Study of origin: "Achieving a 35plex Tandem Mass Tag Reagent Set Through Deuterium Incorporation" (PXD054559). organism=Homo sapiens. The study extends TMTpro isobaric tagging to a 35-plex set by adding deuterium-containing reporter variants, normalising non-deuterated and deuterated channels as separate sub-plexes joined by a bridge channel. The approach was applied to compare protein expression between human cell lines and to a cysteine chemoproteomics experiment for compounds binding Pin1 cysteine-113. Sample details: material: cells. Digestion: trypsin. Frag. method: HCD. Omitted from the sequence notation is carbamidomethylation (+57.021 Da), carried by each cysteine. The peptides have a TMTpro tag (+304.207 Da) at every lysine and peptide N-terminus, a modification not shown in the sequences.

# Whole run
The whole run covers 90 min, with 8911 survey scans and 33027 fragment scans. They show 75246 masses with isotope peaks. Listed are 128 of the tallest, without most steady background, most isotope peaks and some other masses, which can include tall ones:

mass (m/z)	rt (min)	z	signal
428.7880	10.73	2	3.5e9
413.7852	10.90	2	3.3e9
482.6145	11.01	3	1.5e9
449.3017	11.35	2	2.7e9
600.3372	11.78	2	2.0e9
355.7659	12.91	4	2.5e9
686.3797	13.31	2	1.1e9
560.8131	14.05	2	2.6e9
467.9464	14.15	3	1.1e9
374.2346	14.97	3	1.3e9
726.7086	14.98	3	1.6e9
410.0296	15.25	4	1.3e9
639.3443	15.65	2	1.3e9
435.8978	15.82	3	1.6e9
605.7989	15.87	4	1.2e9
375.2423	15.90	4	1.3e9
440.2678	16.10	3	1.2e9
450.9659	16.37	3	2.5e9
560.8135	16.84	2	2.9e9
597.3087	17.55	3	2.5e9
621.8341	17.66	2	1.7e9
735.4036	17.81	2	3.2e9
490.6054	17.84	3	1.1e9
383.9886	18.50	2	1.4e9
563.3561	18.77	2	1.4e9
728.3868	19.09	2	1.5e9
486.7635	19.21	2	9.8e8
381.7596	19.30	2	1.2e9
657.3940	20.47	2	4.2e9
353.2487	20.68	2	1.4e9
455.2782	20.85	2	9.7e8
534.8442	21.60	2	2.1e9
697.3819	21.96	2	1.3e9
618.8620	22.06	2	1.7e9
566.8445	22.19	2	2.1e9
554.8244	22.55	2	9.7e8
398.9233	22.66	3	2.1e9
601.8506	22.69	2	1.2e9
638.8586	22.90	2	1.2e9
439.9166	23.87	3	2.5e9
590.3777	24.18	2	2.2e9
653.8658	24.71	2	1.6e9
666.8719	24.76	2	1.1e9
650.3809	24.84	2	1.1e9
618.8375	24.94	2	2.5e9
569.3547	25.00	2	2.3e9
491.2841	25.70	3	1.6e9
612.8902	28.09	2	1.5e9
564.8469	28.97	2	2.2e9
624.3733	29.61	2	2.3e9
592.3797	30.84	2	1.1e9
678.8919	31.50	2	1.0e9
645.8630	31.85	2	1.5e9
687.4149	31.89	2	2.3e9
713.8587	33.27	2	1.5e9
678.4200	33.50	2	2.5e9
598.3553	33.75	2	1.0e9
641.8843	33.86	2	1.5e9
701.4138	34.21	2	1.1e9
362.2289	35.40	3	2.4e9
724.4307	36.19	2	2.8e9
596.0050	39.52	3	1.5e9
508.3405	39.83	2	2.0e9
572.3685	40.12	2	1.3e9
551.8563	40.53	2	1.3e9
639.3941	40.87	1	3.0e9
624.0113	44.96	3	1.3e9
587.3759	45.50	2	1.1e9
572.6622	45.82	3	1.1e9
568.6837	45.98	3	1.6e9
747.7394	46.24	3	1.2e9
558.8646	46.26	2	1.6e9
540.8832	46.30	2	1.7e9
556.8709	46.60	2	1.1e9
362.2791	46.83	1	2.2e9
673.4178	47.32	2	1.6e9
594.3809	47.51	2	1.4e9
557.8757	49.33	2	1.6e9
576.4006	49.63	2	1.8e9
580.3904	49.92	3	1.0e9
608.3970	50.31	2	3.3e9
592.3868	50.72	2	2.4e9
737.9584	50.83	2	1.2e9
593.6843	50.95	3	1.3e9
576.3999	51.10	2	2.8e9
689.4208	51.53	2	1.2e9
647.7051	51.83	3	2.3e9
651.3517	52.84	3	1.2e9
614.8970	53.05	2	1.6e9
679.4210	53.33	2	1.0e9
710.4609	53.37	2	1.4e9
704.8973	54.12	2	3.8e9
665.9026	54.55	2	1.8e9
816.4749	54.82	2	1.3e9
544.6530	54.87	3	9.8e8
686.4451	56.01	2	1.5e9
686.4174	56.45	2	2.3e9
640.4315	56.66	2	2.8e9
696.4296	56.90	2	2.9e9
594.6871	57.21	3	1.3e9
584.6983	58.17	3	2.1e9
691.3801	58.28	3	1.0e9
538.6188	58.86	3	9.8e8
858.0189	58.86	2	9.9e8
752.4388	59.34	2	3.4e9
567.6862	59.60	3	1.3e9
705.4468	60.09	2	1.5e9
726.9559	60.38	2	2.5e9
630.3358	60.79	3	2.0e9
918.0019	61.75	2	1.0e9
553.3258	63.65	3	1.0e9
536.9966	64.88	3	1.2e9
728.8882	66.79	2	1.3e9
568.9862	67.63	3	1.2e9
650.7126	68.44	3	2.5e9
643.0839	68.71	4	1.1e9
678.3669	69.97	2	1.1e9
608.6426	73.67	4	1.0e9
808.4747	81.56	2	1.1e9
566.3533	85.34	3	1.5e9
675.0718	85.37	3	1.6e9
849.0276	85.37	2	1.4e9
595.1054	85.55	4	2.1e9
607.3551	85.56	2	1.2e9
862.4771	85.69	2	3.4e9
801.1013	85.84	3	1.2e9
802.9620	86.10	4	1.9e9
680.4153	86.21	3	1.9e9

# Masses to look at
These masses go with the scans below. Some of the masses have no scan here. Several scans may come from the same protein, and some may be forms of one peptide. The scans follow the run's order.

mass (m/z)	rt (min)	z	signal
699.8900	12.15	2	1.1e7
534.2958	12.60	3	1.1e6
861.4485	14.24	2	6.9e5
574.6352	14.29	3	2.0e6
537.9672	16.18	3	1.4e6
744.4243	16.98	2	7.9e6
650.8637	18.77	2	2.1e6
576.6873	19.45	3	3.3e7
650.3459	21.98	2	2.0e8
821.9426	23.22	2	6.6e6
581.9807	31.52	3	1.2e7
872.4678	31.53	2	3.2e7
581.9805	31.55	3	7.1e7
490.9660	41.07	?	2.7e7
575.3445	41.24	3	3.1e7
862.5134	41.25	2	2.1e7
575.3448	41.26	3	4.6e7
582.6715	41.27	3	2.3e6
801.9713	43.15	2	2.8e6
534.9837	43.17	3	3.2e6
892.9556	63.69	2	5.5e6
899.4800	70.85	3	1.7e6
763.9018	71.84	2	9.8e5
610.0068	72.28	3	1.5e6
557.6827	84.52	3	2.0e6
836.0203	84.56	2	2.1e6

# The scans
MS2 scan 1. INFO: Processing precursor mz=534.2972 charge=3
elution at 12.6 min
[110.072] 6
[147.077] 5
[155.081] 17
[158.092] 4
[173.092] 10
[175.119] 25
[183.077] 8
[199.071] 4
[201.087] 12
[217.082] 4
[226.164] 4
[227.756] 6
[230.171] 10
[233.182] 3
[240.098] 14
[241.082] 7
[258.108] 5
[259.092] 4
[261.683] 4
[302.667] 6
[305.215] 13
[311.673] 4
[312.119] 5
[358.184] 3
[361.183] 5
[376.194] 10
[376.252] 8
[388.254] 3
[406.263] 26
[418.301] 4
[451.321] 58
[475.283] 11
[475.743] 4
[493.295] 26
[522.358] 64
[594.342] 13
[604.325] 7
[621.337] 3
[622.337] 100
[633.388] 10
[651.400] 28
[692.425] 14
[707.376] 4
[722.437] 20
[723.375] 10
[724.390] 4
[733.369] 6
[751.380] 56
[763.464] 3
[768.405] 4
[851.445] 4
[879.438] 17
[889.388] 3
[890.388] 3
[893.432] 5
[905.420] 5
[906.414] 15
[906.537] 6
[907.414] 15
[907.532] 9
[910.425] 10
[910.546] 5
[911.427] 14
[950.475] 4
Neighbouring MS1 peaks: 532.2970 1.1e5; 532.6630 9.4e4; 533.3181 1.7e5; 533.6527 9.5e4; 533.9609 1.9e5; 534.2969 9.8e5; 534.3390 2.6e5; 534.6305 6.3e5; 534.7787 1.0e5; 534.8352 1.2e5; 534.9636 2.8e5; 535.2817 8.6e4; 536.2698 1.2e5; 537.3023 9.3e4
Match: TSEEQAEAK
Assignment confidence: probable
Ion assignments:
internal AE-CO: 173.092
internal AE-H2O: 183.077
internal SE-H2O: 199.071
internal AE: 201.087
internal SE: 217.082
y(1)++: 226.164
internal EQ-H2O: 240.098
internal EE-H2O: 241.082
internal EQ: 258.108
internal EE: 259.092
y(2)++: 261.683
intact tag: 305.215
b(1)+: 406.263
y(1)+: 451.321
b(2)-H2O+: 475.283
b(2)+: 493.295
y(2)+: 522.358
a(3)+: 594.342
b(3)-H2O+: 604.325
b(3)+: 622.337
y(3)-H2O+: 633.388
y(3)+: 651.400
y(4)+: 722.437
b(4)-H2O+: 733.369
b(4)+: 751.380
a(5)+: 851.445
b(5)+: 879.438
b(6)+: 950.475

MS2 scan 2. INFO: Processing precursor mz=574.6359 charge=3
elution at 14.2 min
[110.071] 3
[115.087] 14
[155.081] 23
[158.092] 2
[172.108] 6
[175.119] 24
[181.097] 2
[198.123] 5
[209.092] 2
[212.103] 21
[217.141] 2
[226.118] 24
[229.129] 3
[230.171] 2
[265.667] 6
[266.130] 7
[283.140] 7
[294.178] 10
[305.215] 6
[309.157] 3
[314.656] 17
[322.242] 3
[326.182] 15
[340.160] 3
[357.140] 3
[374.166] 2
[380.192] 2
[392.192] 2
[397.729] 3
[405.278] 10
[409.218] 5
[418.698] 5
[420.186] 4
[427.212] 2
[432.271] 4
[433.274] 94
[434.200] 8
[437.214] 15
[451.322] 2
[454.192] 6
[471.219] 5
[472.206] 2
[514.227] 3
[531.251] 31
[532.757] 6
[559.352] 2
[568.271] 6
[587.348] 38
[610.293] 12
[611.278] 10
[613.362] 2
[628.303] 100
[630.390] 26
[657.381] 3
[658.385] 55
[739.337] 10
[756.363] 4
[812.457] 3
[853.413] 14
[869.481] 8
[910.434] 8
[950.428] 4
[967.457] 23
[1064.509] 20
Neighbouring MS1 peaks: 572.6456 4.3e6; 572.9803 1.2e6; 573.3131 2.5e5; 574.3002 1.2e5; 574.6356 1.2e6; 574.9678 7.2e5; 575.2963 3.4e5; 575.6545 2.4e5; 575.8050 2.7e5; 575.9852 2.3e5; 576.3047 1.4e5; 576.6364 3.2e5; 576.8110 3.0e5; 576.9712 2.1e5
Match: QPGAPGGPQPPGSDR
Assignment confidence: secure
Ion assignments:
internal PG: 155.081
y(1)-NH3+: 158.092
y(1)+: 175.119
internal PQ-CO: 198.123
y(4)-NH3++: 209.092
internal PGG: 212.103
internal PQ: 226.118
y(5)++: 266.130
internal GPQ: 283.140
intact tag: 305.215
internal PGGP: 309.157
y(6)++: 314.656
internal GGPQ: 340.160
internal PGSD: 357.140
internal GPQP: 380.192
a(1)+: 405.278
y(8)-NH3++: 418.698
y(8)++: 427.212
b(1)+: 433.274
y(4)+: 434.200
internal PGGPQ: 437.214
internal PPGSD: 454.192
y(5)-NH3+: 514.227
y(5)+: 531.251
y(11)++: 532.757
a(3)+: 559.352
b(3)+: 587.348
y(6)-H2O+: 610.293
y(6)-NH3+: 611.278
y(6)+: 628.303
a(4)+: 630.390
b(4)+: 658.385
y(7)-NH3+: 739.337
y(7)+: 756.363
b(6)+: 812.457
y(8)+: 853.413
b(7)+: 869.481
y(9)+: 910.434
y(10)-NH3+: 950.428
y(10)+: 967.457
y(11)+: 1064.509

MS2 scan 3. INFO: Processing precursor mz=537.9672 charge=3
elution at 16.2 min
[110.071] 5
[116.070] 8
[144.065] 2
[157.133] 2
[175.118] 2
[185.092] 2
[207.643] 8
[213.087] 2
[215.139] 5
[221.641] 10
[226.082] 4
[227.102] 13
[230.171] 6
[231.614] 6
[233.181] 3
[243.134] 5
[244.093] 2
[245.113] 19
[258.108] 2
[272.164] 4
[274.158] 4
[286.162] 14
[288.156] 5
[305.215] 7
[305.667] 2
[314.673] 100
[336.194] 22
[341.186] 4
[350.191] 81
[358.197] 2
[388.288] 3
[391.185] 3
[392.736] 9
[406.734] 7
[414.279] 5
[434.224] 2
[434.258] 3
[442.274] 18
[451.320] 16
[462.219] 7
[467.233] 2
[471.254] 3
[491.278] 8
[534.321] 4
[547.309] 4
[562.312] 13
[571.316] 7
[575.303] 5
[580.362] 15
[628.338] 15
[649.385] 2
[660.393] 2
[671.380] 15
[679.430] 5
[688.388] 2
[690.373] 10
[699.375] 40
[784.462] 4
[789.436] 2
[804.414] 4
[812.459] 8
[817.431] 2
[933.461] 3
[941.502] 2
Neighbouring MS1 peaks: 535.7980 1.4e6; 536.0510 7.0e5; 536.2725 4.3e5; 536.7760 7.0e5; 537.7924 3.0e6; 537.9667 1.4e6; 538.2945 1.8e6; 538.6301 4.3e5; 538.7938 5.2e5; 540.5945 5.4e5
Match: EGAQNEVEK
Assignment confidence: probable
Ion assignments:
intact tag: 305.215
b(1)+: 434.258
y(1)+: 451.320
b(2)+: 491.278
a(3)+: 534.321
b(3)+: 562.312
y(2)+: 580.362
y(3)+: 679.430
b(4)+: 690.373
b(5)+: 804.414
b(6)+: 933.461

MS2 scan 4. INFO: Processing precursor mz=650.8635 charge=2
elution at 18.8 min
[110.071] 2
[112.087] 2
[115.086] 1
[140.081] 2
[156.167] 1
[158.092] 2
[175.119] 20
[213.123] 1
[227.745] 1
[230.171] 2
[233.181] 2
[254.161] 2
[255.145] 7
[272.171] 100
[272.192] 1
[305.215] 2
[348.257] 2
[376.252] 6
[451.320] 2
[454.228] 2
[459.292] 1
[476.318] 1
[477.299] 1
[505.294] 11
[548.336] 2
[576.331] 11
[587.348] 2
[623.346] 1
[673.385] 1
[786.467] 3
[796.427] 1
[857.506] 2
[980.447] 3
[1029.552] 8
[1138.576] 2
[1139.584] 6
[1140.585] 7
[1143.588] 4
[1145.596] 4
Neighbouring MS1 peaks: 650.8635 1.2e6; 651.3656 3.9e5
Match: AEAPLAGDPR
Assignment confidence: secure
Ion assignments:
immonium R-NH3: 112.087
y(1)-NH3+: 158.092
y(1)+: 175.119
y(2)-H2O+: 254.161
y(2)-NH3+: 255.145
y(2)+: 272.171
intact tag: 305.215
a(1)+: 348.257
b(1)+: 376.252
internal PLAGD: 454.228
a(2)+: 477.299
b(2)+: 505.294
a(3)+: 548.336
b(3)+: 576.331
b(4)+: 673.385
b(5)+: 786.467
y(8)+: 796.427
b(6)+: 857.506
b(8)+: 1029.552

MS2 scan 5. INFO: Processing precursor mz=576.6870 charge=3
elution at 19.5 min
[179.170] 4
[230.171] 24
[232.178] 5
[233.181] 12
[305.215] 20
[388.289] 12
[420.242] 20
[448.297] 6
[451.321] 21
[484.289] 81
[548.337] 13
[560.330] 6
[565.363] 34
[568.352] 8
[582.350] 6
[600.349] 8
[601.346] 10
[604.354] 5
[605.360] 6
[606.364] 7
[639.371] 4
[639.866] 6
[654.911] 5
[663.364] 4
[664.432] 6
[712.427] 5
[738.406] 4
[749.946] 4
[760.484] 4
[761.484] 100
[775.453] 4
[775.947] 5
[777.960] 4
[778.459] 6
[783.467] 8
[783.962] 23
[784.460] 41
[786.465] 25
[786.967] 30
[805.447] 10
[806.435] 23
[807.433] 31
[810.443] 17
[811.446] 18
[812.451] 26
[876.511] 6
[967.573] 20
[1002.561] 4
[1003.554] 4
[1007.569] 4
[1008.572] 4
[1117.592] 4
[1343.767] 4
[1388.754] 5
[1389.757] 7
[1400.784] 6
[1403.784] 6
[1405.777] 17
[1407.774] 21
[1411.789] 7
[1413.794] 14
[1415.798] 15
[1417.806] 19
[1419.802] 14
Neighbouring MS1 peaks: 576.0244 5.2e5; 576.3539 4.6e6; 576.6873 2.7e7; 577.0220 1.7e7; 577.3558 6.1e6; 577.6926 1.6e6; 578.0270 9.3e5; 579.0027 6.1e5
Match: DKDPVNK
Assignment confidence: secure
Ion assignments:
intact tag: 305.215
b(1)+: 420.242
y(1)+: 451.321
b(3)++: 484.289
y(2)-NH3+: 548.337
y(2)+: 565.363
b(5)++: 582.350
b(6)++: 639.371
y(6)++: 654.911
y(3)+: 664.432
y(4)+: 761.484
y(5)+: 876.511
b(3)+: 967.573

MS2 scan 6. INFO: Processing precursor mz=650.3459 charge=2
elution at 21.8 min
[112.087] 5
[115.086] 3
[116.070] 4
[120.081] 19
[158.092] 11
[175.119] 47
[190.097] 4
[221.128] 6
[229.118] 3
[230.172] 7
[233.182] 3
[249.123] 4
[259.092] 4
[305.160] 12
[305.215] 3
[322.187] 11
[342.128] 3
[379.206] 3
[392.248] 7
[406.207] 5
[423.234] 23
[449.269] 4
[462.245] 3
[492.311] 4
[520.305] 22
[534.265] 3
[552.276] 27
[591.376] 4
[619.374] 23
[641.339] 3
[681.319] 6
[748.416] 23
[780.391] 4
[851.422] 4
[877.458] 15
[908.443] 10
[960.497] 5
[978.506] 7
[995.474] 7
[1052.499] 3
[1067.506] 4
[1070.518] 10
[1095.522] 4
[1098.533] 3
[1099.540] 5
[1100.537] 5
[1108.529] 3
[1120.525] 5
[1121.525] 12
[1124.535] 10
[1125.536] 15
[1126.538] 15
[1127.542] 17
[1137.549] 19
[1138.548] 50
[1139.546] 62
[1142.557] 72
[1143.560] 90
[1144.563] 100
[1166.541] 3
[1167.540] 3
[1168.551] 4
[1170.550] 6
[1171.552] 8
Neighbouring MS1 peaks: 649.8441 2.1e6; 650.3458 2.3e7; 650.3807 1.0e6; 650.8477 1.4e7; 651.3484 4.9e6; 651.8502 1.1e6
Match: SGAVEETFR
Assignment confidence: secure
Ion assignments:
immonium R-NH3: 112.087
immonium F: 120.081
y(1)-NH3+: 158.092
y(1)+: 175.119
y(2)-NH3+: 305.160
intact tag: 305.215
y(2)+: 322.187
b(1)+: 392.248
y(3)-NH3+: 406.207
y(3)+: 423.234
b(2)+: 449.269
a(3)+: 492.311
b(3)+: 520.305
y(4)-H2O+: 534.265
y(4)+: 552.276
a(4)+: 591.376
b(4)+: 619.374
precursor-H2O++: 641.339
y(5)+: 681.319
b(5)+: 748.416
y(6)+: 780.391
y(7)+: 851.422
b(6)+: 877.458
y(8)+: 908.443
b(7)-H2O+: 960.497
b(7)+: 978.506

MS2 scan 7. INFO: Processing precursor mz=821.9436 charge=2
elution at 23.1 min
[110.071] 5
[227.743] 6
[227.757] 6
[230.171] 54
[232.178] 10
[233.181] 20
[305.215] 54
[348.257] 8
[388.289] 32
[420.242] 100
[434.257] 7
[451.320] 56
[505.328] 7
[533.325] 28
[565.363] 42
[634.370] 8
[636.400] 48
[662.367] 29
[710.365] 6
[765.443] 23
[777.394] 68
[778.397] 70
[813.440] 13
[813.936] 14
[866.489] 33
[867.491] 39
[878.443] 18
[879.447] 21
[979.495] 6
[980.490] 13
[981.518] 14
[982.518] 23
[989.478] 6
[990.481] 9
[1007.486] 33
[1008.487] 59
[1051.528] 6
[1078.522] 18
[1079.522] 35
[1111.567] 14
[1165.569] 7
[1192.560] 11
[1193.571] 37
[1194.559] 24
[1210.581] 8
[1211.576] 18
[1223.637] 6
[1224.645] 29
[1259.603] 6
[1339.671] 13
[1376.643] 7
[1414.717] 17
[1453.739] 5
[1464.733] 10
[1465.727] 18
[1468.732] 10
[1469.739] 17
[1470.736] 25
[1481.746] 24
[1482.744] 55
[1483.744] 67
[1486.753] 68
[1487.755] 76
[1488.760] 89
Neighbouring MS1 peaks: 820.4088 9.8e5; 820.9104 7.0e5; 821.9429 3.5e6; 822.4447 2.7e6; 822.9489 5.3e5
Match: DLEDTEANK
Assignment confidence: secure
Ion assignments:
intact tag: 305.215
b(1)+: 420.242
y(1)+: 451.320
a(2)+: 505.328
b(2)+: 533.325
y(2)+: 565.363
a(3)+: 634.370
y(3)+: 636.400
b(3)+: 662.367
y(4)+: 765.443
b(4)+: 777.394
y(5)+: 866.489
b(5)+: 878.443
a(6)+: 979.495
y(6)+: 981.518
b(6)-H2O+: 989.478
b(6)+: 1007.486
b(7)+: 1078.522
b(8)+: 1192.560
y(8)+: 1223.637

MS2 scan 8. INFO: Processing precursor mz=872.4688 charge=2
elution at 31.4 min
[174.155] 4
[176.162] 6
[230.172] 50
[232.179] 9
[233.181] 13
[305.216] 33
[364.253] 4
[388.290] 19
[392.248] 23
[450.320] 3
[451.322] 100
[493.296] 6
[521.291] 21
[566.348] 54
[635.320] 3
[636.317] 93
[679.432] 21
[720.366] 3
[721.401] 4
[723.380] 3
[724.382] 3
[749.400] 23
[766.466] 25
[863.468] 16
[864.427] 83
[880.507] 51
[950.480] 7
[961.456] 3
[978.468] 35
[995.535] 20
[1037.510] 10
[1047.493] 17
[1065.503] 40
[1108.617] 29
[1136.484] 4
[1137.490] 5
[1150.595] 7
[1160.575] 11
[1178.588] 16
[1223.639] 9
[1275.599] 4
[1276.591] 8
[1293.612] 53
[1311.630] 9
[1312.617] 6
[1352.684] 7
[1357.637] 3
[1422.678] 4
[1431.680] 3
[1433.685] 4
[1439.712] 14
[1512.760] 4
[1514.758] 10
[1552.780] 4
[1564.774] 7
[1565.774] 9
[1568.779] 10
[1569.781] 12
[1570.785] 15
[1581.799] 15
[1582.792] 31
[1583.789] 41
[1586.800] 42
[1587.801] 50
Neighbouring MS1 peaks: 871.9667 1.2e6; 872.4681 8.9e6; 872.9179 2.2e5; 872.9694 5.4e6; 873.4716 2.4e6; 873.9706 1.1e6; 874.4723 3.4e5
Match: SEDLDNSIDK
Assignment confidence: secure
Ion assignments:
intact tag: 305.216
a(1)+: 364.253
b(1)+: 392.248
y(1)+: 451.322
a(2)+: 493.296
b(2)+: 521.291
y(2)+: 566.348
b(3)+: 636.317
y(3)+: 679.432
a(4)+: 721.401
b(4)+: 749.400
y(4)+: 766.466
precursor-H2O++: 863.468
b(5)+: 864.427
y(5)+: 880.507
a(6)+: 950.480
b(6)-NH3+: 961.456
b(6)+: 978.468
y(6)+: 995.535
a(7)+: 1037.510
b(7)-H2O+: 1047.493
b(7)+: 1065.503
y(7)+: 1108.617
a(8)+: 1150.595
b(8)-H2O+: 1160.575
b(8)+: 1178.588
y(8)+: 1223.639
b(9)-H2O+: 1275.599
b(9)-NH3+: 1276.591
b(9)+: 1293.612
y(9)+: 1352.684

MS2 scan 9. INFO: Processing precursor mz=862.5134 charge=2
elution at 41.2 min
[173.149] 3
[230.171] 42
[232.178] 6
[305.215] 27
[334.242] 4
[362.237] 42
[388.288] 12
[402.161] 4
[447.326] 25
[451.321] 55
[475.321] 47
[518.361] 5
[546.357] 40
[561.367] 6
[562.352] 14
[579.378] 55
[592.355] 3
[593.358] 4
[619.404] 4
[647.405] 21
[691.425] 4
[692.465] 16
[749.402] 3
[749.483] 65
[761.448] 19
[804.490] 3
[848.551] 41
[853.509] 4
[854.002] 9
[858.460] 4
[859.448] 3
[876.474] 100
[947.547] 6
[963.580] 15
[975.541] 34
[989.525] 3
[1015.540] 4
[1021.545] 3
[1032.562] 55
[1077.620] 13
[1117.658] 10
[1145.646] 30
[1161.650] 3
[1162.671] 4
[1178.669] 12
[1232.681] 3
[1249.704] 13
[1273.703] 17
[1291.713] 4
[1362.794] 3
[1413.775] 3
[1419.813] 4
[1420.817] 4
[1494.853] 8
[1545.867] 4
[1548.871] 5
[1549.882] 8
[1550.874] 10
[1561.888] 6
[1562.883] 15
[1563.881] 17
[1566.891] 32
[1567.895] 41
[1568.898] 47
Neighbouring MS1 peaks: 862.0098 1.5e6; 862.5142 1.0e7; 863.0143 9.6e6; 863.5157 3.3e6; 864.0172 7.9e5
Match: GIATNDVGIQK
Assignment confidence: secure
Ion assignments:
intact tag: 305.215
a(1)+: 334.242
b(1)+: 362.237
internal ATND: 402.161
a(2)+: 447.326
y(1)+: 451.321
b(2)+: 475.321
a(3)+: 518.361
b(3)+: 546.357
y(2)-H2O+: 561.367
y(2)-NH3+: 562.352
y(2)+: 579.378
b(4)+: 647.405
y(3)+: 692.465
y(4)+: 749.483
b(5)+: 761.448
y(5)+: 848.551
precursor-H2O++: 853.509
precursor-NH3++: 854.002
b(6)-H2O+: 858.460
b(6)-NH3+: 859.448
b(6)+: 876.474
a(7)+: 947.547
y(6)+: 963.580
b(7)+: 975.541
b(8)-NH3+: 1015.540
b(8)+: 1032.562
y(7)+: 1077.620
a(9)+: 1117.658
b(9)+: 1145.646
y(8)-NH3+: 1161.650
y(8)+: 1178.669
y(9)-NH3+: 1232.681
y(9)+: 1249.704
b(10)+: 1273.703
y(10)+: 1362.794

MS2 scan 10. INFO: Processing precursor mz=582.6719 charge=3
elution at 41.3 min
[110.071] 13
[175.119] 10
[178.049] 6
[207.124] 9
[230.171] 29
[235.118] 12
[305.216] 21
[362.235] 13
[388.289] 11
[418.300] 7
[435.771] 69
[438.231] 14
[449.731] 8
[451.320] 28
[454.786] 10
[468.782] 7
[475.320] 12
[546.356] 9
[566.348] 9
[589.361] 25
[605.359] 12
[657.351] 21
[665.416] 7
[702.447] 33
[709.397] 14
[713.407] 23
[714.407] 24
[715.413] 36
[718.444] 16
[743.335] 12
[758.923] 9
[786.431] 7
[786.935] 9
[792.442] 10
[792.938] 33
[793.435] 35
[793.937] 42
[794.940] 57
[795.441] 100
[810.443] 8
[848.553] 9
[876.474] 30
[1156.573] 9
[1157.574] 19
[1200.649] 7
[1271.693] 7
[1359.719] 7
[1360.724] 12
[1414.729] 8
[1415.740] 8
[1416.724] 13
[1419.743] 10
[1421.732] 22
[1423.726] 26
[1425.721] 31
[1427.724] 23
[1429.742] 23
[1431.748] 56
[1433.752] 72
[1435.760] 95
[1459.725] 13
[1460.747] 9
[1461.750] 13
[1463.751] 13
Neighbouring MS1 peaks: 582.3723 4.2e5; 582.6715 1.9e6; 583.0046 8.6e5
Match: GIATNDVGIQK + a sodium ion in place of a proton (+21.982 Da) (site open)
Assignment confidence: uncertain
Ion assignments:
intact tag: 305.216
b(1)+: 362.235
y(1)+: 451.320
b(2)+: 475.320
b(3)+: 546.356
y(5)+: 848.553
y(8)+: 1200.649
y(9)+: 1271.693

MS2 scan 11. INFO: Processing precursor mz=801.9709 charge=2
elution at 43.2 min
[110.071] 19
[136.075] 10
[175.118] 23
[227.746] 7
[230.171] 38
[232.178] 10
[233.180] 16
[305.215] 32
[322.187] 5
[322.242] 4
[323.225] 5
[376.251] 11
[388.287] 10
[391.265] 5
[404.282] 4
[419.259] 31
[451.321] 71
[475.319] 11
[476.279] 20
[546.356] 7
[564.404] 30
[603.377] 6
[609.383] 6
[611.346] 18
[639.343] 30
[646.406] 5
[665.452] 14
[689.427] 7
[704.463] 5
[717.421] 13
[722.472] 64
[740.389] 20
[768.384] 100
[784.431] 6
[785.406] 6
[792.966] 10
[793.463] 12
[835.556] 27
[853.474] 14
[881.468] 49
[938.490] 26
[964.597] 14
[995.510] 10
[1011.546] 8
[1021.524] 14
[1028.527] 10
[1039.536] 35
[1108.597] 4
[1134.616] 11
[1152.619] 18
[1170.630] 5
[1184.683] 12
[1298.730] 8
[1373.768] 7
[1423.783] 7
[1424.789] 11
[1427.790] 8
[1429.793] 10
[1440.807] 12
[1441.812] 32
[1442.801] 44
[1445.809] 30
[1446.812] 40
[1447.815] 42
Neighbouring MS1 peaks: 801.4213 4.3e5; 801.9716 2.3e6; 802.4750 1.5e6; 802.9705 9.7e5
Match: NGYEIGTIK
Assignment confidence: secure
Ion assignments:
immonium Y: 136.075
intact tag: 305.215
a(1)+: 391.265
b(1)+: 419.259
y(1)+: 451.321
b(2)+: 476.279
y(2)+: 564.404
a(3)+: 611.346
b(3)+: 639.343
y(3)+: 665.452
y(4)-H2O+: 704.463
y(4)+: 722.472
a(4)+: 740.389
b(4)+: 768.384
precursor-H2O++: 792.966
precursor-NH3++: 793.463
y(5)+: 835.556
a(5)+: 853.474
b(5)+: 881.468
b(6)+: 938.490
y(6)+: 964.597
a(7)+: 1011.546
b(7)-H2O+: 1021.524
b(7)+: 1039.536
b(8)-H2O+: 1134.616
b(8)+: 1152.619
y(8)+: 1184.683

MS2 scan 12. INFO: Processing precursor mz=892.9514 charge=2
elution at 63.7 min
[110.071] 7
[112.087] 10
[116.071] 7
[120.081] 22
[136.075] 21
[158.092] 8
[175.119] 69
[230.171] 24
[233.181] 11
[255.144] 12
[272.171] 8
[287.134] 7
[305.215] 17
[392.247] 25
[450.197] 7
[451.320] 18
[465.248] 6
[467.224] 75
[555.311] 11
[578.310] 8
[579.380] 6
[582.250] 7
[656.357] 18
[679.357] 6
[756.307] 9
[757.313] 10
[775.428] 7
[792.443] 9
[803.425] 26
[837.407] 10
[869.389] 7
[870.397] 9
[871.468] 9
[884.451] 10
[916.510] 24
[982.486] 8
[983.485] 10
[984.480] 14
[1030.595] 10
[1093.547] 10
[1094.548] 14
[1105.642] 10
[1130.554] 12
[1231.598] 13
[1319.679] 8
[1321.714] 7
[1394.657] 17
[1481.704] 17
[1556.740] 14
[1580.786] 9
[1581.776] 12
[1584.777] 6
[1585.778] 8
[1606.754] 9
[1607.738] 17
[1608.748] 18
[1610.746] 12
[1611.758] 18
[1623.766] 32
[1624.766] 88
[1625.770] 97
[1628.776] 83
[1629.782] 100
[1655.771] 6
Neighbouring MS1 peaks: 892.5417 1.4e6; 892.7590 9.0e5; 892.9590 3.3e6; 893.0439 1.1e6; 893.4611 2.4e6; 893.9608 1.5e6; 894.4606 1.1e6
Match: SYTFLISSDYER
Assignment confidence: secure
Ion assignments:
immonium R-NH3: 112.087
immonium F: 120.081
immonium Y: 136.075
y(1)-NH3+: 158.092
y(1)+: 175.119
y(2)-NH3+: 287.134
intact tag: 305.215
b(1)+: 392.247
y(3)-NH3+: 450.197
y(3)+: 467.224
b(2)+: 555.311
y(4)+: 582.250
b(3)+: 656.357
y(6)+: 756.307
a(4)+: 775.428
b(4)+: 803.425
y(7)+: 869.389
precursor-NH3++: 884.451
b(5)+: 916.510
y(8)+: 982.486
Probably mixed in: SADTLWDIQK [z=2] - y(1)+ 451.320, b(3)+ 578.310, y(2)+ 579.380, b(4)+ 679.357, b(5)+ 792.443, b(7)+ 1093.547

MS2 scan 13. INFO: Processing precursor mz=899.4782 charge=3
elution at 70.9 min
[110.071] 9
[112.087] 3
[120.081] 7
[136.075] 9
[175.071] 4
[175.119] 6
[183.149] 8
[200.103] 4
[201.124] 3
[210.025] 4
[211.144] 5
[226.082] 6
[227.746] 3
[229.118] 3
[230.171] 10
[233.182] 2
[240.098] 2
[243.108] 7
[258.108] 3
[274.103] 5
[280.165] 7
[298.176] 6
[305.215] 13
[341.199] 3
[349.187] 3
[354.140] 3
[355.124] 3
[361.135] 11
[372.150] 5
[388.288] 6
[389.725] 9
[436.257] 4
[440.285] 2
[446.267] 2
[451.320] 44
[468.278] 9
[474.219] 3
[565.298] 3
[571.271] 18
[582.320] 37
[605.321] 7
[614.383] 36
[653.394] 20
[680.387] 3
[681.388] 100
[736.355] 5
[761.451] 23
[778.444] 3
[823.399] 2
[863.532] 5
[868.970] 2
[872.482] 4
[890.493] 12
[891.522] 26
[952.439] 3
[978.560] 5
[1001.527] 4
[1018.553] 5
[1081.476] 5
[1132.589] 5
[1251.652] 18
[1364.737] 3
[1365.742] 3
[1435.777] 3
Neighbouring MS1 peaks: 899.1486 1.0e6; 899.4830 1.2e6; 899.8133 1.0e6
Match: YNVPISSADIAQNQEFYK at M+1
Assignment confidence: probable
Ion assignments:
immonium F: 120.081
immonium Y: 136.075
internal SS: 175.071
internal PI-CO: 183.149
internal AQ: 200.103
internal IS: 201.124
internal PI: 211.144
internal DI: 229.118
internal QE-H2O: 240.098
internal QN: 243.108
internal QE: 258.108
internal SAD: 274.103
internal PIS-H2O: 280.165
internal PIS: 298.176
intact tag: 305.215
internal NQE-H2O: 354.140
internal SSAD: 361.135
internal NQE: 372.150
a(1)+: 440.285
y(1)+: 451.320
b(1)+: 468.278
b(2)-NH3+: 565.298
internal PISSAD: 571.271
b(2)+: 582.320
y(2)+: 614.383
a(3)+: 653.394
b(3)+: 681.388
y(3)+: 761.451
b(4)+: 778.444
a(5)+: 863.532
y(4)-H2O+: 872.482
y(4)+: 890.493
b(5)+: 891.522
b(6)+: 978.560
y(5)-NH3+: 1001.527
y(5)+: 1018.553
y(6)+: 1132.589
b(9)+: 1251.652
b(10)+: 1364.737
b(10)+ isotope: 1365.742
b(11)+: 1435.777

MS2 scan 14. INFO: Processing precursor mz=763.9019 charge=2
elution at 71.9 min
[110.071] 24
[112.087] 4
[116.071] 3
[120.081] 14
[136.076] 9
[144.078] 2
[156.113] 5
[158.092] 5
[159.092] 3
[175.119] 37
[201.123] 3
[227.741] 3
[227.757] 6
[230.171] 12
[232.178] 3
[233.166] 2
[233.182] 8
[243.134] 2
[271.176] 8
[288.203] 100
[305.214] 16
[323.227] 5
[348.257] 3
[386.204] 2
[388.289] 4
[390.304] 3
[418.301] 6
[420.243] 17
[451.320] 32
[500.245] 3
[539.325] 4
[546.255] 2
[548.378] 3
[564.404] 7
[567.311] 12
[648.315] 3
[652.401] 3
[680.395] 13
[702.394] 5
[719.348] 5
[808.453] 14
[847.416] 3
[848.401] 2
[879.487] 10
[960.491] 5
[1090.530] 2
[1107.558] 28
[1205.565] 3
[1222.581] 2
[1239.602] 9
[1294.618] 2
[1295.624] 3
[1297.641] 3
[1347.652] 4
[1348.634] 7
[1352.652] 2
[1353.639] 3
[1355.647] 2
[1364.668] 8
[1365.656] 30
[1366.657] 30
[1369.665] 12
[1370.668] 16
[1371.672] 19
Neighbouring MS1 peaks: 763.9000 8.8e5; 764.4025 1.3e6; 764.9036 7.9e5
Match: DFLQAMNDIR
Assignment confidence: secure
Ion assignments:
immonium R-NH3: 112.087
immonium F: 120.081
y(1)-NH3+: 158.092
y(1)+: 175.119
y(2)-NH3+: 271.176
y(2)+: 288.203
intact tag: 305.214
y(3)-NH3+: 386.204
b(1)+: 420.243
y(4)-NH3+: 500.245
b(2)+: 567.311
y(5)+: 648.315
a(3)+: 652.401
b(3)+: 680.395
y(6)+: 719.348
b(4)+: 808.453
y(7)+: 847.416
b(5)+: 879.487
y(8)+: 960.491
y(9)-NH3+: 1090.530
y(9)+: 1107.558
b(8)-NH3+: 1222.581
b(8)+: 1239.602

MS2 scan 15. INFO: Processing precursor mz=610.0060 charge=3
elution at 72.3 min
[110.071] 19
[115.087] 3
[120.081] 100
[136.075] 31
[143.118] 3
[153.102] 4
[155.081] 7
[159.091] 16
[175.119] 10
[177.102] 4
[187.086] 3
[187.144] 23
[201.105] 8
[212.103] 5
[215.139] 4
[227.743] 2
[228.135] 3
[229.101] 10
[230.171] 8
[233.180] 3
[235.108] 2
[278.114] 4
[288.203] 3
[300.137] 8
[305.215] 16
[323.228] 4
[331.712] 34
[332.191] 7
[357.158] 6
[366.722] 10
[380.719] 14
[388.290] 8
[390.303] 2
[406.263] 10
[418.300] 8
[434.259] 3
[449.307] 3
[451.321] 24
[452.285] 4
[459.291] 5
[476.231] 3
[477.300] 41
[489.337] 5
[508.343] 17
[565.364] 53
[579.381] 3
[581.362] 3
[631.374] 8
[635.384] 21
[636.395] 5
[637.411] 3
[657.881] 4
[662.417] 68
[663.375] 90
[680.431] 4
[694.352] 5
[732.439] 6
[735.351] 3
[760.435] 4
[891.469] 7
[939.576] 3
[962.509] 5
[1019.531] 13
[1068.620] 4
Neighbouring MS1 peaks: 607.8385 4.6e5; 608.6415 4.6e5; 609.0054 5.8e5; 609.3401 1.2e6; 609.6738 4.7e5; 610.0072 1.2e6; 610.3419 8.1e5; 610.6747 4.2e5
Match: TAWPMAGFPGGK
Assignment confidence: secure
Ion assignments:
immonium F: 120.081
internal PG: 155.081
immonium W: 159.091
internal PM-CO: 201.105
internal PGG: 212.103
internal PM: 229.101
internal PMA: 300.137
intact tag: 305.215
y(4)++: 331.712
internal PMAG: 357.158
b(1)+: 406.263
a(2)+: 449.307
y(1)+: 451.321
b(2)-H2O+: 459.291
b(2)+: 477.300
y(2)+: 508.343
y(3)+: 565.364
a(3)+: 635.384
y(4)+: 662.417
b(3)+: 663.375
a(4)+: 732.439
b(4)+: 760.435
b(5)+: 891.469
b(6)+: 962.509
b(7)+: 1019.531

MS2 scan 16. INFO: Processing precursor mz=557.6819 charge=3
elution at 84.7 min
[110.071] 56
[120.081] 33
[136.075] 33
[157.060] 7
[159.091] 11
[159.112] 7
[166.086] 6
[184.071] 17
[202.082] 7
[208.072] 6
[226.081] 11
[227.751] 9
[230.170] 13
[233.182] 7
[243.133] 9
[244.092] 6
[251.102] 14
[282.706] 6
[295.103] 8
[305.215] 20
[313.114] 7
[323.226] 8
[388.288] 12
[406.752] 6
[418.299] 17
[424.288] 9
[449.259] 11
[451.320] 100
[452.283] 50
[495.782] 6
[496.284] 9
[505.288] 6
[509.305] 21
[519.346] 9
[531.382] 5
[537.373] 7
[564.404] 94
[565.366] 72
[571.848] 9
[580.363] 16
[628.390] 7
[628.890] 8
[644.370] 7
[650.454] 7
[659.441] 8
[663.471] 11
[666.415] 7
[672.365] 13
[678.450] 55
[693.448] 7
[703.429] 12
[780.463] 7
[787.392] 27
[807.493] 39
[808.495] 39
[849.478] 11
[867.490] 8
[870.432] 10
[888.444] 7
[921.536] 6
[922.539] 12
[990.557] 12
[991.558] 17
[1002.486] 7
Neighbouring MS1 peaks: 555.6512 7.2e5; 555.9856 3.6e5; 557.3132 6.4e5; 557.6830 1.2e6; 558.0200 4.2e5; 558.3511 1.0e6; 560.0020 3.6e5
Match: FLLENSVLK
Assignment confidence: secure
Ion assignments:
immonium F: 120.081
internal NS-H2O: 184.071
internal NS: 202.082
internal EN-H2O: 226.081
internal LE: 243.133
internal EN: 244.092
y(2)++: 282.706
intact tag: 305.215
a(1)+: 424.288
y(1)+: 451.320
b(1)+: 452.283
a(2)+: 537.373
y(2)+: 564.404
b(2)+: 565.366
a(3)+: 650.454
y(3)+: 663.471
b(3)+: 678.450
b(4)+: 807.493
b(4)+ isotope: 808.495
b(5)+: 921.536
b(6)-H2O+: 990.557

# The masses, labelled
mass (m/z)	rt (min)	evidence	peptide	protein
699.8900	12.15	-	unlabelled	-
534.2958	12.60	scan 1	TSEEQAEAK	RABGGTA
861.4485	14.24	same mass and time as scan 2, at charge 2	QPGAPGGPQPPGSDR	SGPP1
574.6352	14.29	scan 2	QPGAPGGPQPPGSDR	SGPP1
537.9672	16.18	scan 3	EGAQNEVEK	AFG2A
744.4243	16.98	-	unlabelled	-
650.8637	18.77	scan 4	AEAPLAGDPR	SGPP1
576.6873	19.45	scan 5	DKDPVNK	RPS25
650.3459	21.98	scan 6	SGAVEETFR	HSDL2
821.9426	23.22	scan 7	DLEDTEANK	SMC3
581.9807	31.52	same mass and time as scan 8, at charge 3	SEDLDNSIDK	SMC3
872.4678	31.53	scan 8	SEDLDNSIDK	SMC3
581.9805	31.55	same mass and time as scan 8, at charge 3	SEDLDNSIDK	SMC3
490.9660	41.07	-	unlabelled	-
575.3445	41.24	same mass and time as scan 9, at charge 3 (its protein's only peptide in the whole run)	GIATNDVGIQK	ETFDH (rests on one peptide)
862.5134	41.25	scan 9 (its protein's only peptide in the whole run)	GIATNDVGIQK	ETFDH (rests on one peptide)
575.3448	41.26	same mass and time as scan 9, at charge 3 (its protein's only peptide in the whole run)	GIATNDVGIQK	ETFDH (rests on one peptide)
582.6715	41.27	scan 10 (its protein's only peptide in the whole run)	GIATNDVGIQK with a sodium ion in place of a proton (+21.982 Da) (unlocalised) (only a guess)	ETFDH, if the peptide is right (rests on one peptide)
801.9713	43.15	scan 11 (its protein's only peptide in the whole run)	NGYEIGTIK	OXNAD1 (rests on one peptide)
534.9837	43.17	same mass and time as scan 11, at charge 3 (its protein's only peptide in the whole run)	NGYEIGTIK	OXNAD1 (rests on one peptide)
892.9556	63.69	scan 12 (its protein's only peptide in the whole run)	SYTFLISSDYER	BCR (rests on one peptide)
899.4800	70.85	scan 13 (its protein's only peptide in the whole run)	YNVPISSADIAQNQEFYK at M+1	FOXP1 (rests on one peptide)
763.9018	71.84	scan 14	DFLQAMNDIR	AFG2A
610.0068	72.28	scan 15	TAWPMAGFPGGK	AFG2A
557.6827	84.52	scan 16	FLLENSVLK	RABGGTA
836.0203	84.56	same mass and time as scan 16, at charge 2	FLLENSVLK	RABGGTA

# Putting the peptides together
- Scans 1 and 16: 2 peptides of Geranylgeranyl transferase type-2 subunit alpha (RABGGTA, Q92696). These scans cover residues 9-17 and 429-437 of its 567 residues.
- Scans 2 and 4: 2 peptides of Sphingosine-1-phosphate phosphatase 1 (SGPP1, Q9BX95). These scans cover residues 45-54 and 59-73 of its 441 residues.
- Scans 3, 14 and 15: 3 peptides of ATPase family gene 2 protein homolog A (AFG2A, Q8NB90). These scans cover residues 99-110, 463-471 and 601-610 of its 893 residues.
- Scans 7 and 8: 2 peptides of Structural maintenance of chromosomes protein 3 (SMC3, Q9UQE7). These scans cover residues 419-427 and 880-889 of its 1217 residues.